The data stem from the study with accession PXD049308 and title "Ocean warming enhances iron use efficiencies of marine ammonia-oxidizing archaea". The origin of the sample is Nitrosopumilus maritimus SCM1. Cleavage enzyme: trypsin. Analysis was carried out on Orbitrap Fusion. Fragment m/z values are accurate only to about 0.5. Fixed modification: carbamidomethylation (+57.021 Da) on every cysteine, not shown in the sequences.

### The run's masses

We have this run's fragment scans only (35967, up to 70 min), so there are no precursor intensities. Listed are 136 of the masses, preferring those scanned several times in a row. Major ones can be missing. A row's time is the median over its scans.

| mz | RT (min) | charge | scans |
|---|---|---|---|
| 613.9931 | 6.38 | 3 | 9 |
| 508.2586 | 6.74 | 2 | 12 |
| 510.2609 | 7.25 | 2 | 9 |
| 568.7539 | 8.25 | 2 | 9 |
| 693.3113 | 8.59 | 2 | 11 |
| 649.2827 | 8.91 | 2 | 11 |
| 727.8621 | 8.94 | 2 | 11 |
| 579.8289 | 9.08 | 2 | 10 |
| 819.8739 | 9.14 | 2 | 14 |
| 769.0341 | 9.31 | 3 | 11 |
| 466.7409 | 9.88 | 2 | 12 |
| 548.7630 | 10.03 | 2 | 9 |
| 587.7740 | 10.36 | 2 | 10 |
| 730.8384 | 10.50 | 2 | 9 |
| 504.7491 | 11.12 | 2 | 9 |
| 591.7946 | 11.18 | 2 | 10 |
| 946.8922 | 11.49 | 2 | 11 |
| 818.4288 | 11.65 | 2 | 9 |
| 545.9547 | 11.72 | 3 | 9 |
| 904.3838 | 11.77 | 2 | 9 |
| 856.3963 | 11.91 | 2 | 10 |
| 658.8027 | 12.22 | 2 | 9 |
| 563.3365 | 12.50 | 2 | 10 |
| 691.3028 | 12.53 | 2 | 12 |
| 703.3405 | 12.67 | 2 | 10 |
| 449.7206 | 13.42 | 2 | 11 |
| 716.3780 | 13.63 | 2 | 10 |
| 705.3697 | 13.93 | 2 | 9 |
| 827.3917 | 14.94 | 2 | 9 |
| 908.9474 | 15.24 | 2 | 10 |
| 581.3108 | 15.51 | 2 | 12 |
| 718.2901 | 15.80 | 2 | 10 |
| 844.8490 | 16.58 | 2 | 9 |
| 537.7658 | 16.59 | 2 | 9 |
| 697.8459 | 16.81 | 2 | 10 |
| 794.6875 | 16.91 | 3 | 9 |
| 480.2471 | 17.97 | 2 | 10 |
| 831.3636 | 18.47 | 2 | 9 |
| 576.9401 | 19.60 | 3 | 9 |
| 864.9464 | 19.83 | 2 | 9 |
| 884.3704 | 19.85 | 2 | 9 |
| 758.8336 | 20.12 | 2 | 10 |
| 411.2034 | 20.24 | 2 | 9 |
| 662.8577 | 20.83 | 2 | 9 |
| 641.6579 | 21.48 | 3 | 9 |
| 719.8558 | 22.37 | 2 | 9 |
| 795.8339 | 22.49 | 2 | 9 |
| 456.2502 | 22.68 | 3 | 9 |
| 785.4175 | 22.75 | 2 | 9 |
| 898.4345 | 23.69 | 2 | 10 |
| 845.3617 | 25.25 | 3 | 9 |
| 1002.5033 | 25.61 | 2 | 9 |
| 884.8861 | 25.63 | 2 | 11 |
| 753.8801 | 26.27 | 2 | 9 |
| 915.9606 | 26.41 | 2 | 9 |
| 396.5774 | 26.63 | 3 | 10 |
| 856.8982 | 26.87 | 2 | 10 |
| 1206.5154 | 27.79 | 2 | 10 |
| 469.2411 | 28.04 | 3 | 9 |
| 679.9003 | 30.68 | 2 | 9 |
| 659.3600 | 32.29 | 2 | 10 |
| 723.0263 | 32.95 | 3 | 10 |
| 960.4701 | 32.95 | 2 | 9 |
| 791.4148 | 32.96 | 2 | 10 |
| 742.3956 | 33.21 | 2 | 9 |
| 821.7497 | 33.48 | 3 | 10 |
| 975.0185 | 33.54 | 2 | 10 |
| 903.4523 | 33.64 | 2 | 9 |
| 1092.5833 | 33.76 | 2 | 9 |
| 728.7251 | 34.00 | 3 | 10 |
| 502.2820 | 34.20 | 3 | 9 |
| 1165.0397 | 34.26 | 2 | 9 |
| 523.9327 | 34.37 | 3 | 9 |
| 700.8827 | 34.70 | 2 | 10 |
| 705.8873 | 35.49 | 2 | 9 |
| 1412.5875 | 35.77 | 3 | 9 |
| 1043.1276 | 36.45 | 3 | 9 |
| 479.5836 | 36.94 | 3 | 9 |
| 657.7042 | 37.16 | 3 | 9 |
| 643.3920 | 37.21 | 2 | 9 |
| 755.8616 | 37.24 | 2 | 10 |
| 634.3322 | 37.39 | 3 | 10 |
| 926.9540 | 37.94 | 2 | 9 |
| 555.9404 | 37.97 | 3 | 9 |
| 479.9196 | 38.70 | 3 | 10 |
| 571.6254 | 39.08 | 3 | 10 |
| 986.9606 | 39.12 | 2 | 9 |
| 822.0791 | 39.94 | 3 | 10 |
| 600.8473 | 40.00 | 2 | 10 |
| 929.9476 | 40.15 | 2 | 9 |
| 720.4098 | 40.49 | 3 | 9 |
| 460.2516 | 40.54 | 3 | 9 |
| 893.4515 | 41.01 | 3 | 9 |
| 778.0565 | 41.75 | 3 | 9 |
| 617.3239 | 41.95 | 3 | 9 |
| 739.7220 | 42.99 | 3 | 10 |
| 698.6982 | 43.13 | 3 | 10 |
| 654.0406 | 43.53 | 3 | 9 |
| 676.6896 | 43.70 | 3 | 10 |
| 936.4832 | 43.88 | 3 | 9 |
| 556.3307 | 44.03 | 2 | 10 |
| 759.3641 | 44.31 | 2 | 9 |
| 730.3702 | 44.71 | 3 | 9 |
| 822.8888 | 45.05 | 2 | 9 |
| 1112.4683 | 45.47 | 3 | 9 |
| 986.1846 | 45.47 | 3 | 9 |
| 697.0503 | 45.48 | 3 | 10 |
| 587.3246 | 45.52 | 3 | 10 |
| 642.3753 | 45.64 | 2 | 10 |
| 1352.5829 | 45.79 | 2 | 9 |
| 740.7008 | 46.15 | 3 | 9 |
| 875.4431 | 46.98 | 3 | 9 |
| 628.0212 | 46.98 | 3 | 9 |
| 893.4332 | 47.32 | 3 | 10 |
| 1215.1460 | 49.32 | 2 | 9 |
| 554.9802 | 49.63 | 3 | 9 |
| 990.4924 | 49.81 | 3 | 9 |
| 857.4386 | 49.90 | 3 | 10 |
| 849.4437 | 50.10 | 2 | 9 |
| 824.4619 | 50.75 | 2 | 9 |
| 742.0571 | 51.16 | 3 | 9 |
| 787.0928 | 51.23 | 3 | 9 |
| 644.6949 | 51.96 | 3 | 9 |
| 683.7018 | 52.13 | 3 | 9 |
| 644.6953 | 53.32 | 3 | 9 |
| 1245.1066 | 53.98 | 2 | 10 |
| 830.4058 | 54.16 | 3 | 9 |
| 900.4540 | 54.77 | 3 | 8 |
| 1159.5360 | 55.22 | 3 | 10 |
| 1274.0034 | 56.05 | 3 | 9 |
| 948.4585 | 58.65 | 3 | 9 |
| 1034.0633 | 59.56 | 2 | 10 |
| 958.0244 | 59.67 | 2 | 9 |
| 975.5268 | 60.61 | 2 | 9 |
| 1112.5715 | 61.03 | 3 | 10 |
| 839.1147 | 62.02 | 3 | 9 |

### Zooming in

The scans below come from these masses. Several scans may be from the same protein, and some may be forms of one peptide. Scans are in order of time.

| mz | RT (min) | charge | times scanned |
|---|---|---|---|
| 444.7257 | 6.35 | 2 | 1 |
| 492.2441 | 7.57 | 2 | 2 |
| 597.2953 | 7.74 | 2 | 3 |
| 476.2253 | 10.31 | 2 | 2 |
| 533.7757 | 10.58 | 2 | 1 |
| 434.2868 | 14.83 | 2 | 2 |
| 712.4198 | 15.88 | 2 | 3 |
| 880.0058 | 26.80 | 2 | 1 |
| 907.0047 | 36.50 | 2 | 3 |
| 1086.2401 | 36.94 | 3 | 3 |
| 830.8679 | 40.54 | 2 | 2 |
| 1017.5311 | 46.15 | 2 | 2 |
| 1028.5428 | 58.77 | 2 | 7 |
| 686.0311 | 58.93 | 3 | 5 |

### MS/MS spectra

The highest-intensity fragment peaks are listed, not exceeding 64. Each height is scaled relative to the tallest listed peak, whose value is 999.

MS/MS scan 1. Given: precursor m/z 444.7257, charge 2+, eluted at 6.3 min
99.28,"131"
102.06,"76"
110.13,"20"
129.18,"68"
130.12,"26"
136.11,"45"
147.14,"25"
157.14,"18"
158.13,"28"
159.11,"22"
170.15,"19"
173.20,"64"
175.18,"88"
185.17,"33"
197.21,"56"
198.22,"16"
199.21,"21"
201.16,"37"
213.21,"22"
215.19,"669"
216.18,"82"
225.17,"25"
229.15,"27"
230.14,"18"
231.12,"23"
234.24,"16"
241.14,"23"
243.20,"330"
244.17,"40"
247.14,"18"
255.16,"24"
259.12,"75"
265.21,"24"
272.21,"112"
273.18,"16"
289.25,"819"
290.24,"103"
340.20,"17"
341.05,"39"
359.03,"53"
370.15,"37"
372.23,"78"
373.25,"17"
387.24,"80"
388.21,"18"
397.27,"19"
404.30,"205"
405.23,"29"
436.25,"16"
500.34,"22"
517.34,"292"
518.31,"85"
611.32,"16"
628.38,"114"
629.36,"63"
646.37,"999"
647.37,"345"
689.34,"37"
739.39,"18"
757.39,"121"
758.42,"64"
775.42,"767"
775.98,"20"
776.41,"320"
Peak identities: 646.37 (y5); 289.25 (y2); 775.42 (y6); 215.19 (a2); 647.37 (y5+i); 243.20 (b2); 517.34 (y4); 404.30 (y3); 757.39 (y6-H2O); 628.38 (y5-H2O); 272.21 (y2-NH3); 175.18 (y1); 518.31 (y4+i); 387.24 (y3-NH3); 372.23 (b3); 405.23 (y3+i); 158.13 (y1-NH3); 225.17 (b2-H2O); 500.34 (y4-NH3); 388.21 (y3-NH3+i); 373.25 (b3+i)
Peptide: IEEIDNR
Match confidence: 0.99

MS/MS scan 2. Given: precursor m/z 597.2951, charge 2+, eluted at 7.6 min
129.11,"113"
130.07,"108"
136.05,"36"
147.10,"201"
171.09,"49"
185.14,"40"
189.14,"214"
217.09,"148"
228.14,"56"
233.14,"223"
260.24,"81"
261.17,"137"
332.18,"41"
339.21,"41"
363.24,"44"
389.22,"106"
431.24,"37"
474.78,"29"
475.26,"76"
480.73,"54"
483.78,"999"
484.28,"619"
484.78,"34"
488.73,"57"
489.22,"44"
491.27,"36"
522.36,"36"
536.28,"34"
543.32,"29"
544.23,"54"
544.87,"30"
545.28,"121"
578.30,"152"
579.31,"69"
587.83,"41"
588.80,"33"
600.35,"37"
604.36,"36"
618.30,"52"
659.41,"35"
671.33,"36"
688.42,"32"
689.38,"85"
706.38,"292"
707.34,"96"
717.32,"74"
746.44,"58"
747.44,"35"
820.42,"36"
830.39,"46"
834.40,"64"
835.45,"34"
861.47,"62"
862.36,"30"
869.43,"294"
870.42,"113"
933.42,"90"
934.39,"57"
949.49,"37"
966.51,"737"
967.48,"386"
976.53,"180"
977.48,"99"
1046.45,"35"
Peak identities: 483.78 (y8^2); 966.51 (y8); 967.48 (y8+i); 869.43 (y7); 706.38 (y6); 147.10 (y1); 578.30 (y5); 870.42 (y7+i); 129.11 (y1-H2O); 707.34 (y6+i); 689.38 (y6-NH3); 579.31 (y5+i); 228.14 (b3); 363.24 (y3); 949.49 (y8-NH3); 136.05 (imm(Y)); 491.27 (y4); 688.42 (y6-H2O)
Peptide: GGIPYQSQSEK
Match confidence: 0.99

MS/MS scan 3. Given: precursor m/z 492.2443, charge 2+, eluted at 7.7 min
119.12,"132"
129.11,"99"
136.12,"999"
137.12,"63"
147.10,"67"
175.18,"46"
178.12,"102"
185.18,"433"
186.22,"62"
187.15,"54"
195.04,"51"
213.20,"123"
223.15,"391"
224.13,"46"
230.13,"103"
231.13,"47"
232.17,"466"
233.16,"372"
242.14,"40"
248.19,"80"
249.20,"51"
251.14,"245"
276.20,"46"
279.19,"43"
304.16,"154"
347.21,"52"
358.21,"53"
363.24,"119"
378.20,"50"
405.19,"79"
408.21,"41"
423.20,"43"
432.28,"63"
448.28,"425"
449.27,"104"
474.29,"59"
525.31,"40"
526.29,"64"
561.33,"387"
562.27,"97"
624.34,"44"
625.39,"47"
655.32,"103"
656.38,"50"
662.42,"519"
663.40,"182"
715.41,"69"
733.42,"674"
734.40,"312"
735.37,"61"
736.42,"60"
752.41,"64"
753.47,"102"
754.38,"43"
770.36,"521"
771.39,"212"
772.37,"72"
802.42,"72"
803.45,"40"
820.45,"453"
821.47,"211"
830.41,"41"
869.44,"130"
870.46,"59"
Peak identities: 733.42 (y7); 662.42 (y6); 232.17 (y2); 820.45 (y8); 448.28 (y4); 223.15 (a2); 561.33 (y5); 734.40 (y7+i); 251.14 (b2); 821.47 (y8+i); 663.40 (y6+i); 304.16 (b3-H2O); 449.27 (y4+i); 562.27 (y5+i); 405.19 (b4-H2O); 802.42 (y8-H2O); 715.41 (y7-H2O); 752.41 (b7); 347.21 (y3); 175.18 (y1); 423.20 (b4)
Peptide: YSATITDGR
Match confidence: 0.99

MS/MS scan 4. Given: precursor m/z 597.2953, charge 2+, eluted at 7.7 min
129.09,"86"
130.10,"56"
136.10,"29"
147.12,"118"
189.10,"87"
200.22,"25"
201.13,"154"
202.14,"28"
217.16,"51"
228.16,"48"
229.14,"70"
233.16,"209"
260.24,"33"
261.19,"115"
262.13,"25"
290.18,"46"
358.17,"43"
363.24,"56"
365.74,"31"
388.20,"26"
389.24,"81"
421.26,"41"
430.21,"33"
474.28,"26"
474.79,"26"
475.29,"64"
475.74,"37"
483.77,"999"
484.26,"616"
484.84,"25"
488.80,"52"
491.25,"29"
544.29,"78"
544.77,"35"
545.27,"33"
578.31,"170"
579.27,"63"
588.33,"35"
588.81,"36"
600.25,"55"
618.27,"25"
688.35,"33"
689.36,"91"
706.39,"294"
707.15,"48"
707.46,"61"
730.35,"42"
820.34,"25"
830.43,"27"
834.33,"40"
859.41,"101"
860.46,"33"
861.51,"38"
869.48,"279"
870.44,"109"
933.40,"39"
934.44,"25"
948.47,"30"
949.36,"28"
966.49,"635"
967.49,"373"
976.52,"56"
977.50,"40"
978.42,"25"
The same precursor as scan 2 and at about the same time. The peaks in common include that scan's y1, y3, y4, y5, y6, y7, y8 and y8^2.
Peak identities: 483.77 (y8^2); 966.49 (y8); 967.49 (y8+i); 706.39 (y6); 869.48 (y7); 578.31 (y5); 147.12 (y1); 870.44 (y7+i); 689.36 (y6-NH3); 129.09 (y1-H2O); 579.27 (y5+i); 363.24 (y3); 228.16 (b3); 688.35 (y6-H2O); 948.47 (y8-H2O); 136.10 (imm(Y)); 491.25 (y4); 474.28 (y4-NH3); 200.22 (a3)
Peptide: GGIPYQSQSEK
Match confidence: 0.99

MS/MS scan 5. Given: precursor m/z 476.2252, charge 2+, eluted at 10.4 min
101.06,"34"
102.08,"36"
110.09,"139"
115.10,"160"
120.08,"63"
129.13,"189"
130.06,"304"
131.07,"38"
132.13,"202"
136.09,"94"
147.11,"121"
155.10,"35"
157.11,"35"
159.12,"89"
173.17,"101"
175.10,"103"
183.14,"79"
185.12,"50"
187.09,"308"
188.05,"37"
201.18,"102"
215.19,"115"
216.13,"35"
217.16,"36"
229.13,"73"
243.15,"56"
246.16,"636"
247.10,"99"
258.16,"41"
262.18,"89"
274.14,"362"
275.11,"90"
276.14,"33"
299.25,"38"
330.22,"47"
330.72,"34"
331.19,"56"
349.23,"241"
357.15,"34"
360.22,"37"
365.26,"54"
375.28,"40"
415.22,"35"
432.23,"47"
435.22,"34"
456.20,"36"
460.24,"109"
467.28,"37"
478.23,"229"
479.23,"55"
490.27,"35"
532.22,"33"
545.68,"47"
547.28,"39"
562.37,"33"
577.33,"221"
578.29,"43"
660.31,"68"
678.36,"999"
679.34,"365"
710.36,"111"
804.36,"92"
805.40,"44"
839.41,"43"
Peak identities: 678.36 (y6); 246.16 (a2); 679.34 (y6+i); 274.14 (b2); 130.06 (y1-NH3); 349.23 (y3); 478.23 (y4); 577.33 (y5); 129.13 (y1-H2O); 147.11 (y1); 460.24 (y4-H2O); 262.18 (y2); 159.12 (imm(W)); 660.31 (y6-H2O); 331.19 (y3-H2O); 479.23 (y4+i); 805.40 (b7); 578.29 (y5+i); 375.28 (b3); 467.28 (p-H2O^2); 456.20 (b4-H2O); 357.15 (b3-H2O)
Peptide: SWTVESDK
Match confidence: 0.99

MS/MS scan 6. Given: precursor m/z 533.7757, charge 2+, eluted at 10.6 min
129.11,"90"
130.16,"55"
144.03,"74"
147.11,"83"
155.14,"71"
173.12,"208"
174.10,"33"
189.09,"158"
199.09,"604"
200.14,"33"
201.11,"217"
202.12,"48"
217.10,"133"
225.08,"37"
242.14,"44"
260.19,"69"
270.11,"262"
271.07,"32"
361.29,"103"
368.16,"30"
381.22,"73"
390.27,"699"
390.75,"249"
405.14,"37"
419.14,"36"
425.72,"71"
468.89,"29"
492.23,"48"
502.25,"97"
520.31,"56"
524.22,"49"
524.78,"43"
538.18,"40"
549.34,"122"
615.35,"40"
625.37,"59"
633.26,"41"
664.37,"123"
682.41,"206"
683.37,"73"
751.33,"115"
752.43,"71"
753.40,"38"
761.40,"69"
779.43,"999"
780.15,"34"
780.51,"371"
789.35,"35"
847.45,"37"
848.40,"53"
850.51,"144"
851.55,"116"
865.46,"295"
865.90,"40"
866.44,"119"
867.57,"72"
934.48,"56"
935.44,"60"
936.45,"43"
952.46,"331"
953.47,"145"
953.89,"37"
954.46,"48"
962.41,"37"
Peak identities: 779.43 (y7); 390.27 (y7^2); 199.09 (b2-H2O); 270.11 (b3-H2O); 682.41 (y6); 189.09 (a2); 850.51 (y8); 217.10 (b2); 664.37 (y6-H2O); 361.29 (y3); 129.11 (y1-H2O); 147.11 (y1); 683.37 (y6+i); 425.72 (y8^2); 761.40 (y7-H2O); 625.37 (y5); 934.48 (y9-NH3); 242.14 (y2-H2O); 524.78 (p-H2O^2); 789.35 (b8-H2O)
Peptide: DTAPGTYTIK
Match confidence: 0.99

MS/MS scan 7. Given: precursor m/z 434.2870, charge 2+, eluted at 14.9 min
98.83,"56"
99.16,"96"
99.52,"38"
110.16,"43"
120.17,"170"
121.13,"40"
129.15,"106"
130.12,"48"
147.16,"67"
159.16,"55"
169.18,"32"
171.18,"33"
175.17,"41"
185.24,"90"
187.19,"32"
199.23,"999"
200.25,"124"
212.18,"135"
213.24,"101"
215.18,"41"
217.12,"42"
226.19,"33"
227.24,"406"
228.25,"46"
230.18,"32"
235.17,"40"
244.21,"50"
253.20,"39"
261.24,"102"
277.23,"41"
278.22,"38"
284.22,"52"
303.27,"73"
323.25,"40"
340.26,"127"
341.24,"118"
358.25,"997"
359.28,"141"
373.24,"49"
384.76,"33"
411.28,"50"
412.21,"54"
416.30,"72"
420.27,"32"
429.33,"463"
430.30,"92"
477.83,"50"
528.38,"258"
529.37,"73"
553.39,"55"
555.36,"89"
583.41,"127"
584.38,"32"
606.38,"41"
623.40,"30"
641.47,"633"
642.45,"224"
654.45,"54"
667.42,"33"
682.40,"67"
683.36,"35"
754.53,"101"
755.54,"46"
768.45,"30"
Peak identities: 199.23 (a2); 358.25 (y3); 641.47 (y6); 429.33 (y4); 227.24 (b2); 528.38 (y5); 642.45 (y6+i); 359.28 (y3+i); 340.26 (b3 or y3-H2O); 129.15 (y1-H2O); 261.24 (y2); 754.53 (y7); 430.30 (y4+i); 529.37 (y5+i); 147.16 (y1); 244.21 (y2-NH3); 755.54 (y7+i); 623.40 (y6-H2O)
Peptide: IIIVAPNK
Match confidence: 0.99

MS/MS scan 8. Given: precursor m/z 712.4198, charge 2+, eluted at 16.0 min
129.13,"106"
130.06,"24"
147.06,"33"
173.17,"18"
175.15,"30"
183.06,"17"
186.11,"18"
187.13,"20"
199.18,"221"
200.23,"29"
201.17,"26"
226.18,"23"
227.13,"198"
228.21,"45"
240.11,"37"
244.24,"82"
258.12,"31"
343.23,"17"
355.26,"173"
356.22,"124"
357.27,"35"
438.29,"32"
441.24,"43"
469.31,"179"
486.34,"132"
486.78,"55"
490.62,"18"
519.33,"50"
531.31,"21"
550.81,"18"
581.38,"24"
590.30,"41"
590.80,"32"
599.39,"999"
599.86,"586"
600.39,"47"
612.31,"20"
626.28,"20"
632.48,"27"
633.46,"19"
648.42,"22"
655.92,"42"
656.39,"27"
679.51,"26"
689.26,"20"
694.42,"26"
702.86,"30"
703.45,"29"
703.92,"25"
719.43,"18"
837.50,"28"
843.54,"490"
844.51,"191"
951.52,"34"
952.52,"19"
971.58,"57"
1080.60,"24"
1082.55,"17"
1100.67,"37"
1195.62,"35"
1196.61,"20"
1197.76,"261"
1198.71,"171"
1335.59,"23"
Peak identities: 599.39 (y11^2); 843.54 (y8); 1197.76 (y11); 199.18 (a2); 227.13 (b2); 844.51 (y8+i); 1198.71 (y11+i); 486.34 (y9^2); 971.58 (y9); 519.33 (y5); 655.92 (y12^2); 1100.67 (y10); 175.15 (y1); 703.45 (p-H2O^2); 632.48 (y6); 581.38 (b5)
Peptide: IIPEKPNIGSSIR
Match confidence: 0.99

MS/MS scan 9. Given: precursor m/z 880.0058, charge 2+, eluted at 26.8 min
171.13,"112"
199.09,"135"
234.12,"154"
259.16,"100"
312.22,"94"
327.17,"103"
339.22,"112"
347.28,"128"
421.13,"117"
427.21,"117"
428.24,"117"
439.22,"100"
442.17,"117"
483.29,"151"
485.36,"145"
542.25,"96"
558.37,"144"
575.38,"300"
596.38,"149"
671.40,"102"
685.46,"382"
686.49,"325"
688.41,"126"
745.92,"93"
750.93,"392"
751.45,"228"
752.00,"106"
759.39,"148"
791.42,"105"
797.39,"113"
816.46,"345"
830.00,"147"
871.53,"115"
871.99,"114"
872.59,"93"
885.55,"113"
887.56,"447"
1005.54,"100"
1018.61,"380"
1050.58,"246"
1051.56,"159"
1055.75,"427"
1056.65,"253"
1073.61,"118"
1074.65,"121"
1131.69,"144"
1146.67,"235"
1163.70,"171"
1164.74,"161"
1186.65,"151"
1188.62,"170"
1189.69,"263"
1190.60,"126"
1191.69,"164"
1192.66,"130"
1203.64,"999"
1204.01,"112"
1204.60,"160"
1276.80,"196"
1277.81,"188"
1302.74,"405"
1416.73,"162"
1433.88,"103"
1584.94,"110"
Peak identities: 1050.58 (y9); 1146.67 (y10-NH3); 1276.80 (y11); 1277.81 (y11+i); 1163.70 (y10); 1051.56 (y9+i); 483.29 (b5); 596.38 (b6); 485.36 (y4); 199.09 (b2); 688.41 (y12^2); 885.55 (y8-H2O); 171.13 (a2); 1584.94 (a15); 327.17 (b3)
Peptide: TPQGVIIFTTSEPIKK
Match confidence: 0.90

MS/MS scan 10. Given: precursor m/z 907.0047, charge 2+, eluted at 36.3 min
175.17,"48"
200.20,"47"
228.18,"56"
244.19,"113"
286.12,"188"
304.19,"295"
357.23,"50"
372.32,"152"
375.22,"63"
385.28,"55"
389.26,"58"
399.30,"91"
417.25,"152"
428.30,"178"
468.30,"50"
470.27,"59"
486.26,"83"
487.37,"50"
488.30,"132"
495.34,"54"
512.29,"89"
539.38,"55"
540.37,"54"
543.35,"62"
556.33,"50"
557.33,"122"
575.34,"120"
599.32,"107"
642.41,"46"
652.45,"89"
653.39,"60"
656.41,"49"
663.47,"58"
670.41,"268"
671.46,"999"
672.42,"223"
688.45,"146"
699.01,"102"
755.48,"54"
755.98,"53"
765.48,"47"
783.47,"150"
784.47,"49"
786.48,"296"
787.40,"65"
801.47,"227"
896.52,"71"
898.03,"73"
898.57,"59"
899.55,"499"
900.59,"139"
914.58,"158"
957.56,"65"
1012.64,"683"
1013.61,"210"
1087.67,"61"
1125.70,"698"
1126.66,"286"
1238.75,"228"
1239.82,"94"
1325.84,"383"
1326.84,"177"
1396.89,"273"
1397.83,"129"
Peak identities: 671.46 (y6); 1125.70 (y10); 1012.64 (y9); 899.55 (y8); 1325.84 (y12); 786.48 (y7); 304.19 (b3); 1126.66 (y10+i); 1396.89 (y13); 670.41 (b7-H2O); 1238.75 (y11); 801.47 (b8); 672.42 (y6+i); 1013.61 (y9+i); 286.12 (b3-H2O); 914.58 (b9); 372.32 (y3); 417.25 (b4); 783.47 (b8-H2O); 688.45 (b7); 900.59 (y8+i); 488.30 (b5); 1397.83 (y13+i); 557.33 (b6-H2O or y5-NH3); 575.34 (b6); 244.19 (y2); 699.01 (y13^2); 399.30 (b4-H2O); 898.03 (p-H2O^2); 896.52 (b9-H2O); 787.40 (y7+i); 470.27 (b5-H2O); 389.26 (a4); 663.47 (y12^2); 755.48 (y14^2); 556.33 (y5-H2O); 487.37 (y4); 784.47 (b8-H2O+i); 175.17 (b2)
Peptide: SSEIASLLIIDPSDKPK
Match confidence: 0.99

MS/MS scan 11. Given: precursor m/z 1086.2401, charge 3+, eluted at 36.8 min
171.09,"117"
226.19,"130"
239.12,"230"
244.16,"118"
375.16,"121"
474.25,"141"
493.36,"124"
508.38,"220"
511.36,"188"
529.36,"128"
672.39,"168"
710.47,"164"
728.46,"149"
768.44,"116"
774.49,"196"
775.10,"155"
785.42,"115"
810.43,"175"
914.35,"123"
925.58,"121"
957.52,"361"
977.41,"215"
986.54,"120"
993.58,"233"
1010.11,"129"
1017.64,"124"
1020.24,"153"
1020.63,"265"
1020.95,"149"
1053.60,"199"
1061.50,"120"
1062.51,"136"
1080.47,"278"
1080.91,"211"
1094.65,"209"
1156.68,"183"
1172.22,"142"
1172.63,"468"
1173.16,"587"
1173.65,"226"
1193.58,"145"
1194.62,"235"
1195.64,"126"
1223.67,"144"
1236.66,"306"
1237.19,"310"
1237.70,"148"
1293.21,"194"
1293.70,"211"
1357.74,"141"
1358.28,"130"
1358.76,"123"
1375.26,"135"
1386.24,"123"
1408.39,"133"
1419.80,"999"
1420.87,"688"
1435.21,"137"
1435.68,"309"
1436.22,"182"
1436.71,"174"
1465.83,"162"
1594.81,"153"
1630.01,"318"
Peak identities: 1419.80 (y13); 1420.87 (y13+i); 1172.63 (y21^2); 1236.66 (y22^2); 1080.47 (p-H2O^3); 1020.63 (y27^3); 993.58 (y9); 508.38 (y4); 977.41 (y26^3); 1094.65 (y10); 1053.60 (y28^3); 774.49 (y14^2); 1293.21 (y23^2); 672.39 (b6); 710.47 (y6); 1465.83 (b13); 1594.81 (b14); 1223.67 (y11); 1357.74 (y24^2); 1375.26 (b25^2); 1408.39 (y25^2); 1010.11 (y18^2); 1017.64 (b18^2); 171.09 (a2); 768.44 (b7-NH3); 785.42 (b7)
Peptide: VVENTEIKPVENIEDKPVETGILSDSVFR
Match confidence: 0.99

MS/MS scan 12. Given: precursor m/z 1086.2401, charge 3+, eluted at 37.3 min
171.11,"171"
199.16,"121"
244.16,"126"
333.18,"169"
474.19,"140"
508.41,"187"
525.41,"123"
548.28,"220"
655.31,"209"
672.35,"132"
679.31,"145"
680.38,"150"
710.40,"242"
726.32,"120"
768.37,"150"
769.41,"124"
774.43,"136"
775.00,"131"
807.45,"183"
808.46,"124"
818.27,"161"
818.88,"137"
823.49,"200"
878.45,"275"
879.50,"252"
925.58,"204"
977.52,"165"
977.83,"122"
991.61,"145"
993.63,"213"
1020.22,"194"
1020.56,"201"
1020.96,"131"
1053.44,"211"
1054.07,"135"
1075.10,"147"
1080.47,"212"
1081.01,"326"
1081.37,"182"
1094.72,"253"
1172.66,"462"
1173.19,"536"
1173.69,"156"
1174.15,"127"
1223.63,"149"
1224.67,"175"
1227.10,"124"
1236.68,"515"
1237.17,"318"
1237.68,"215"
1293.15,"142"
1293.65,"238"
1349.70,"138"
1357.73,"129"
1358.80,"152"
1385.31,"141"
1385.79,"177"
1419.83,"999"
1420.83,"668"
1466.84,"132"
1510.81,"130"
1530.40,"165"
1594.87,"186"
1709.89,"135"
Same precursor as scan 11. The peaks in common include that scan's y13, y21^2, y22^2, y23^2, y24^2, y26^3, y27^3 and y28^3.
Peak identities: 1419.83 (y13); 1420.83 (y13+i); 1236.68 (y22^2); 1172.66 (y21^2); 1094.72 (y10); 710.40 (y6); 1293.65 (y23^2); 993.63 (y9); 1080.47 (p-H2O^3); 1053.44 (y28^3); 655.31 (b6-NH3); 1020.56 (y27^3); 823.49 (y7); 508.41 (y4); 1594.87 (b14); 977.52 (y26^3); 1223.63 (y11); 774.43 (y14^2 or b21^3); 1709.89 (b15); 672.35 (b6); 1357.73 (y24^2); 525.41 (b5-H2O); 199.16 (b2)
Peptide: VVENTEIKPVENIEDKPVETGILSDSVFR
Match confidence: 0.99

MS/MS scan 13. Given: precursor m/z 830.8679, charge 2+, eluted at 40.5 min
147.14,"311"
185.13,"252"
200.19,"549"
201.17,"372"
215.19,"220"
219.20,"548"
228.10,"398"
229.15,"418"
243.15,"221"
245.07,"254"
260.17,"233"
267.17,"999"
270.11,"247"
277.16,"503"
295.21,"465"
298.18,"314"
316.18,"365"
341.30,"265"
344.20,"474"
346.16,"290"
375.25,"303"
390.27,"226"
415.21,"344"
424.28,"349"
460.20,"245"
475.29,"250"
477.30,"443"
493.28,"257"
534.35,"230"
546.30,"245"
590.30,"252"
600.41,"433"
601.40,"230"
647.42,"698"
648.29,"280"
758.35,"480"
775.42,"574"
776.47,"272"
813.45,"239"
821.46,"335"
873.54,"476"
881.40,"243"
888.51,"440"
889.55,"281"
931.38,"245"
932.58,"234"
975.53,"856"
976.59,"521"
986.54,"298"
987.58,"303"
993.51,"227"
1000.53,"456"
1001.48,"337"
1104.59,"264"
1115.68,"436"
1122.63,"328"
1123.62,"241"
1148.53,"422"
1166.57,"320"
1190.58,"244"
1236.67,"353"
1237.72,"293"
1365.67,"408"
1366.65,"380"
Peak identities: 219.20 (y2); 344.20 (b3); 1148.53 (b11-H2O); 229.15 (b2); 316.18 (a3); 415.21 (b4); 821.46 (b8); 1166.57 (b11); 534.35 (a5)
Peptide: VEDAFTSAEDTFEIS
Match confidence: 0.90

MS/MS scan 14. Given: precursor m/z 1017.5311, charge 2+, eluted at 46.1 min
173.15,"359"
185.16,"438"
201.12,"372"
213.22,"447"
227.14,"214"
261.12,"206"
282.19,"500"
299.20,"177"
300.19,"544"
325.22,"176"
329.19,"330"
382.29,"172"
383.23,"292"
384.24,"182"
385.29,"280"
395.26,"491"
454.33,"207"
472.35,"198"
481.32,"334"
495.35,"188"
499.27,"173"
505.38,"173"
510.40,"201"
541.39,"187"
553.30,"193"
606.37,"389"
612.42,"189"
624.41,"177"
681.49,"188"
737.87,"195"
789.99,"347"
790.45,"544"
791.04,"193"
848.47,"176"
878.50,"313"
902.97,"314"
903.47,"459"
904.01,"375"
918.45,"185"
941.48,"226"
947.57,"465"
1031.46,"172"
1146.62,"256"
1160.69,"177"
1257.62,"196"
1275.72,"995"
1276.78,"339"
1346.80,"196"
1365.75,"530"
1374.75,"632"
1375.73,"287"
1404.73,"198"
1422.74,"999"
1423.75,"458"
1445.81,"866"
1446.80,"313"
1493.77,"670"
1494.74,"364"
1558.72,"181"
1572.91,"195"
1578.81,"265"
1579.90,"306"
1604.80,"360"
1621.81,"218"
Peak identities: 1422.74 (y13); 1493.77 (y14); 300.19 (b3); 1365.75 (y12); 282.19 (b3-H2O); 395.26 (b4-H2O); 1423.75 (y13+i); 213.22 (b2); 185.16 (a2); 1494.74 (y14+i); 385.29 (a4); 941.48 (y8); 1621.81 (y15); 261.12 (y2); 1404.73 (y13-H2O); 612.42 (b6); 541.39 (b5)
Peptide: VISIQAGPNNVHDILDSLE
Match confidence: 0.90

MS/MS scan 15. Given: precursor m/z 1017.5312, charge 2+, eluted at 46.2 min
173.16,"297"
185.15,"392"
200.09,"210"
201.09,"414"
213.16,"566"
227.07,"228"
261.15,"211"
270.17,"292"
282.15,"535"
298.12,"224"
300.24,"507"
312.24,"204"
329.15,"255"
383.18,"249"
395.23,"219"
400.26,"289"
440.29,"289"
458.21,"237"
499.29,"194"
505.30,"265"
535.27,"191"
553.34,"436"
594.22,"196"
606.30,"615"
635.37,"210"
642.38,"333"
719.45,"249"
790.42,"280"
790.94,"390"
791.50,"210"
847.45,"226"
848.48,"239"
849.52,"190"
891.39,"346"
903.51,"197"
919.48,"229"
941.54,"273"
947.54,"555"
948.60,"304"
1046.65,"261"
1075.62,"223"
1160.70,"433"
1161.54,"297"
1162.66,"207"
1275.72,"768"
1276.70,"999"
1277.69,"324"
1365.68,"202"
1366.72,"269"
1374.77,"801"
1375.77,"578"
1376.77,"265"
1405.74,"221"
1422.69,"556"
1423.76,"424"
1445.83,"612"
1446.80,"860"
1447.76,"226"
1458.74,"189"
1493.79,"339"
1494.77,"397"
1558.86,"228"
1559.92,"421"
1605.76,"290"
Same precursor as scan 14 and at about the same time. The peaks in common include scan 14's b2, b3, y2, y8, y12, y13 and y14.
Peak identities: 213.16 (b2); 1422.69 (y13); 282.15 (b3-H2O); 300.24 (b3); 1423.76 (y13+i); 185.15 (a2); 1493.79 (y14); 941.54 (y8); 1075.62 (b11-H2O); 1405.74 (y13-NH3); 395.23 (b4-H2O); 261.15 (y2); 1365.68 (y12); 594.22 (b6-H2O); 1458.74 (b14)
Peptide: VISIQAGPNNVHDILDSLE
Match confidence: 0.90

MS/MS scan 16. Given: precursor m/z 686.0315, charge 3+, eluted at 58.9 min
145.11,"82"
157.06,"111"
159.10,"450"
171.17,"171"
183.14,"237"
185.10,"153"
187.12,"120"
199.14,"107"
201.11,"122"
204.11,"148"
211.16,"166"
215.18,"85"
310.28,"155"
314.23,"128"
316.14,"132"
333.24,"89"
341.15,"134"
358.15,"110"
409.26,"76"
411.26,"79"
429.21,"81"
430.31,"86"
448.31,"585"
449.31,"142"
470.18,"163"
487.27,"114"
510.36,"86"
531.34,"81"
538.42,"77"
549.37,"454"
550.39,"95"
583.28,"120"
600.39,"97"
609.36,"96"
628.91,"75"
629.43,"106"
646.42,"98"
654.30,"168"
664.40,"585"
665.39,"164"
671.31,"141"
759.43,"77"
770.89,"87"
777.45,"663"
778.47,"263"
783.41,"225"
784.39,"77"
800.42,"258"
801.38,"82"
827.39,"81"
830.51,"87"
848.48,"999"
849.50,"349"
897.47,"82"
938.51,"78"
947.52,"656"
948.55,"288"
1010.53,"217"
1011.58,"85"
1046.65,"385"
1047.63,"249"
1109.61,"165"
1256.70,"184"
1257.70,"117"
Peak identities: 848.48 (y8); 777.45 (y7); 947.52 (y9); 664.40 (y6); 448.31 (y4); 549.37 (y5); 159.10 (imm(W)); 1046.65 (y10); 849.50 (y8+i); 948.55 (y9+i); 778.47 (y7+i); 800.42 (b7); 1047.63 (y10+i); 783.41 (b7-NH3); 1010.53 (b9); 1256.70 (y12); 654.30 (b6-NH3); 1109.61 (b10); 665.39 (y6+i); 470.18 (b4-NH3); 204.11 (y2); 449.31 (y4+i); 671.31 (b6); 341.15 (b3-NH3); 187.12 (y2-NH3); 583.28 (b5-NH3); 1257.70 (y12+i); 487.27 (b4); 358.15 (b3); 600.39 (b5); 550.39 (y5+i); 830.51 (y8-H2O); 430.31 (y4-H2O); 1011.58 (b9+i); 897.47 (b8); 801.38 (b7+i); 531.34 (y5-H2O); 759.43 (y7-H2O); 784.39 (b7-NH3+i); 628.91 (y12^2)
Peptide: GNWELAEPIVVALDTPFGK
Match confidence: 0.99

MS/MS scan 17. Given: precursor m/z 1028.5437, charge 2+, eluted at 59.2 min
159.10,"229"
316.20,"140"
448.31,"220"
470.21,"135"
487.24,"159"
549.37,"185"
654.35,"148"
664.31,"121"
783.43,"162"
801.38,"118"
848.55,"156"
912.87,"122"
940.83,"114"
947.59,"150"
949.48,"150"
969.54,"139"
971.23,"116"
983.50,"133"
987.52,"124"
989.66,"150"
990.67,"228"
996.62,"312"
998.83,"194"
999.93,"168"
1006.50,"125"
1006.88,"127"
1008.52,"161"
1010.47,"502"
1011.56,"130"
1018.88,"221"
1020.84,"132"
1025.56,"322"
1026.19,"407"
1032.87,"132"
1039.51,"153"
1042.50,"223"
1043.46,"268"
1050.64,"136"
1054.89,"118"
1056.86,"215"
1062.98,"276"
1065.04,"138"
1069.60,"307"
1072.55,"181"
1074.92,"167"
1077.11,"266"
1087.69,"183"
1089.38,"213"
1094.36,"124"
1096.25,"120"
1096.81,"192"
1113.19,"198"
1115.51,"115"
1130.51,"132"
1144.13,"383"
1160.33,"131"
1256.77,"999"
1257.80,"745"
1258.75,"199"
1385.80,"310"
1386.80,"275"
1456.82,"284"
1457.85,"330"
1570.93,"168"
The same neutral mass as scan 16, at another charge and at about the same time. The peaks in common include scan 16's b4, b9, y4, y5, y6, y8, y9 and y12.
Peak identities: 1256.77 (y12); 1257.80 (y12+i); 1010.47 (b9); 1385.80 (y13); 1456.82 (y14); 1386.80 (y13+i); 159.10 (imm(W)); 448.31 (y4); 549.37 (y5); 783.43 (b7-NH3); 487.24 (b4); 848.55 (y8); 947.59 (y9); 654.35 (b6-NH3); 470.21 (b4-NH3); 1011.56 (b9+i); 664.31 (y6)
Peptide: GNWELAEPIVVALDTPFGK
Match confidence: 0.99

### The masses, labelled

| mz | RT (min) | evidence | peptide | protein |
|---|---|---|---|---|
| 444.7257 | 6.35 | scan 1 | IEEIDNR | Biofilm-associated protein (A9A3N3) |
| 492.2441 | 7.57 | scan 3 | YSATITDGR | Biofilm-associated protein (A9A3N3) |
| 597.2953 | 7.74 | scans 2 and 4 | GGIPYQSQSEK | Thiamine biosynthesis ATP pyrophosphatase-like protein (A9A539) |
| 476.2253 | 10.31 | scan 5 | SWTVESDK | Biofilm-associated protein (A9A3N3) |
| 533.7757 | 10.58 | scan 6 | DTAPGTYTIK | Biofilm-associated protein (A9A3N3) |
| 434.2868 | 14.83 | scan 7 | IIIVAPNK | Biofilm-associated protein (A9A3N3) |
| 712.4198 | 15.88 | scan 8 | IIPEKPNIGSSIR | Biofilm-associated protein (A9A3N3) |
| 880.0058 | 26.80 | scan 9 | TPQGVIIFTTSEPIKK | Biofilm-associated protein (A9A3N3) |
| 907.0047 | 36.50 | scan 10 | SSEIASLLIIDPSDKPK | Biofilm-associated protein (A9A3N3) |
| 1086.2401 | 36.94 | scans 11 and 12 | VVENTEIKPVENIEDKPVETGILSDSVFR | Biofilm-associated protein (A9A3N3) |
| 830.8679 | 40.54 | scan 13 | VEDAFTSAEDTFEIS | Biofilm-associated protein (A9A3N3) |
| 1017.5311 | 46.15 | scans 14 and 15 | VISIQAGPNNVHDILDSLE | Thiamine biosynthesis ATP pyrophosphatase-like protein (A9A539) |
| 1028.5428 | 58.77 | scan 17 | GNWELAEPIVVALDTPFGK | Biofilm-associated protein (A9A3N3) |
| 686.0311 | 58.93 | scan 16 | GNWELAEPIVVALDTPFGK | Biofilm-associated protein (A9A3N3) |

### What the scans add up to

- Scans 1, 3, 5, 6, 7, 8, 9, 10, 11, 12, 13, 16 and 17: 11 peptides of Biofilm-associated protein (Nmar_1399, A9A3N3). These scans cover residues 89-104, 146-187, 252-258, 316-343, 349-364, 473-489 and 698-722 of its 722 residues.
- Scans 2, 4, 14 and 15: 2 peptides of Thiamine biosynthesis ATP pyrophosphatase-like protein (Nmar_0048, A9A539). These scans cover residues 185-195 and 369-387 of its 387 residues.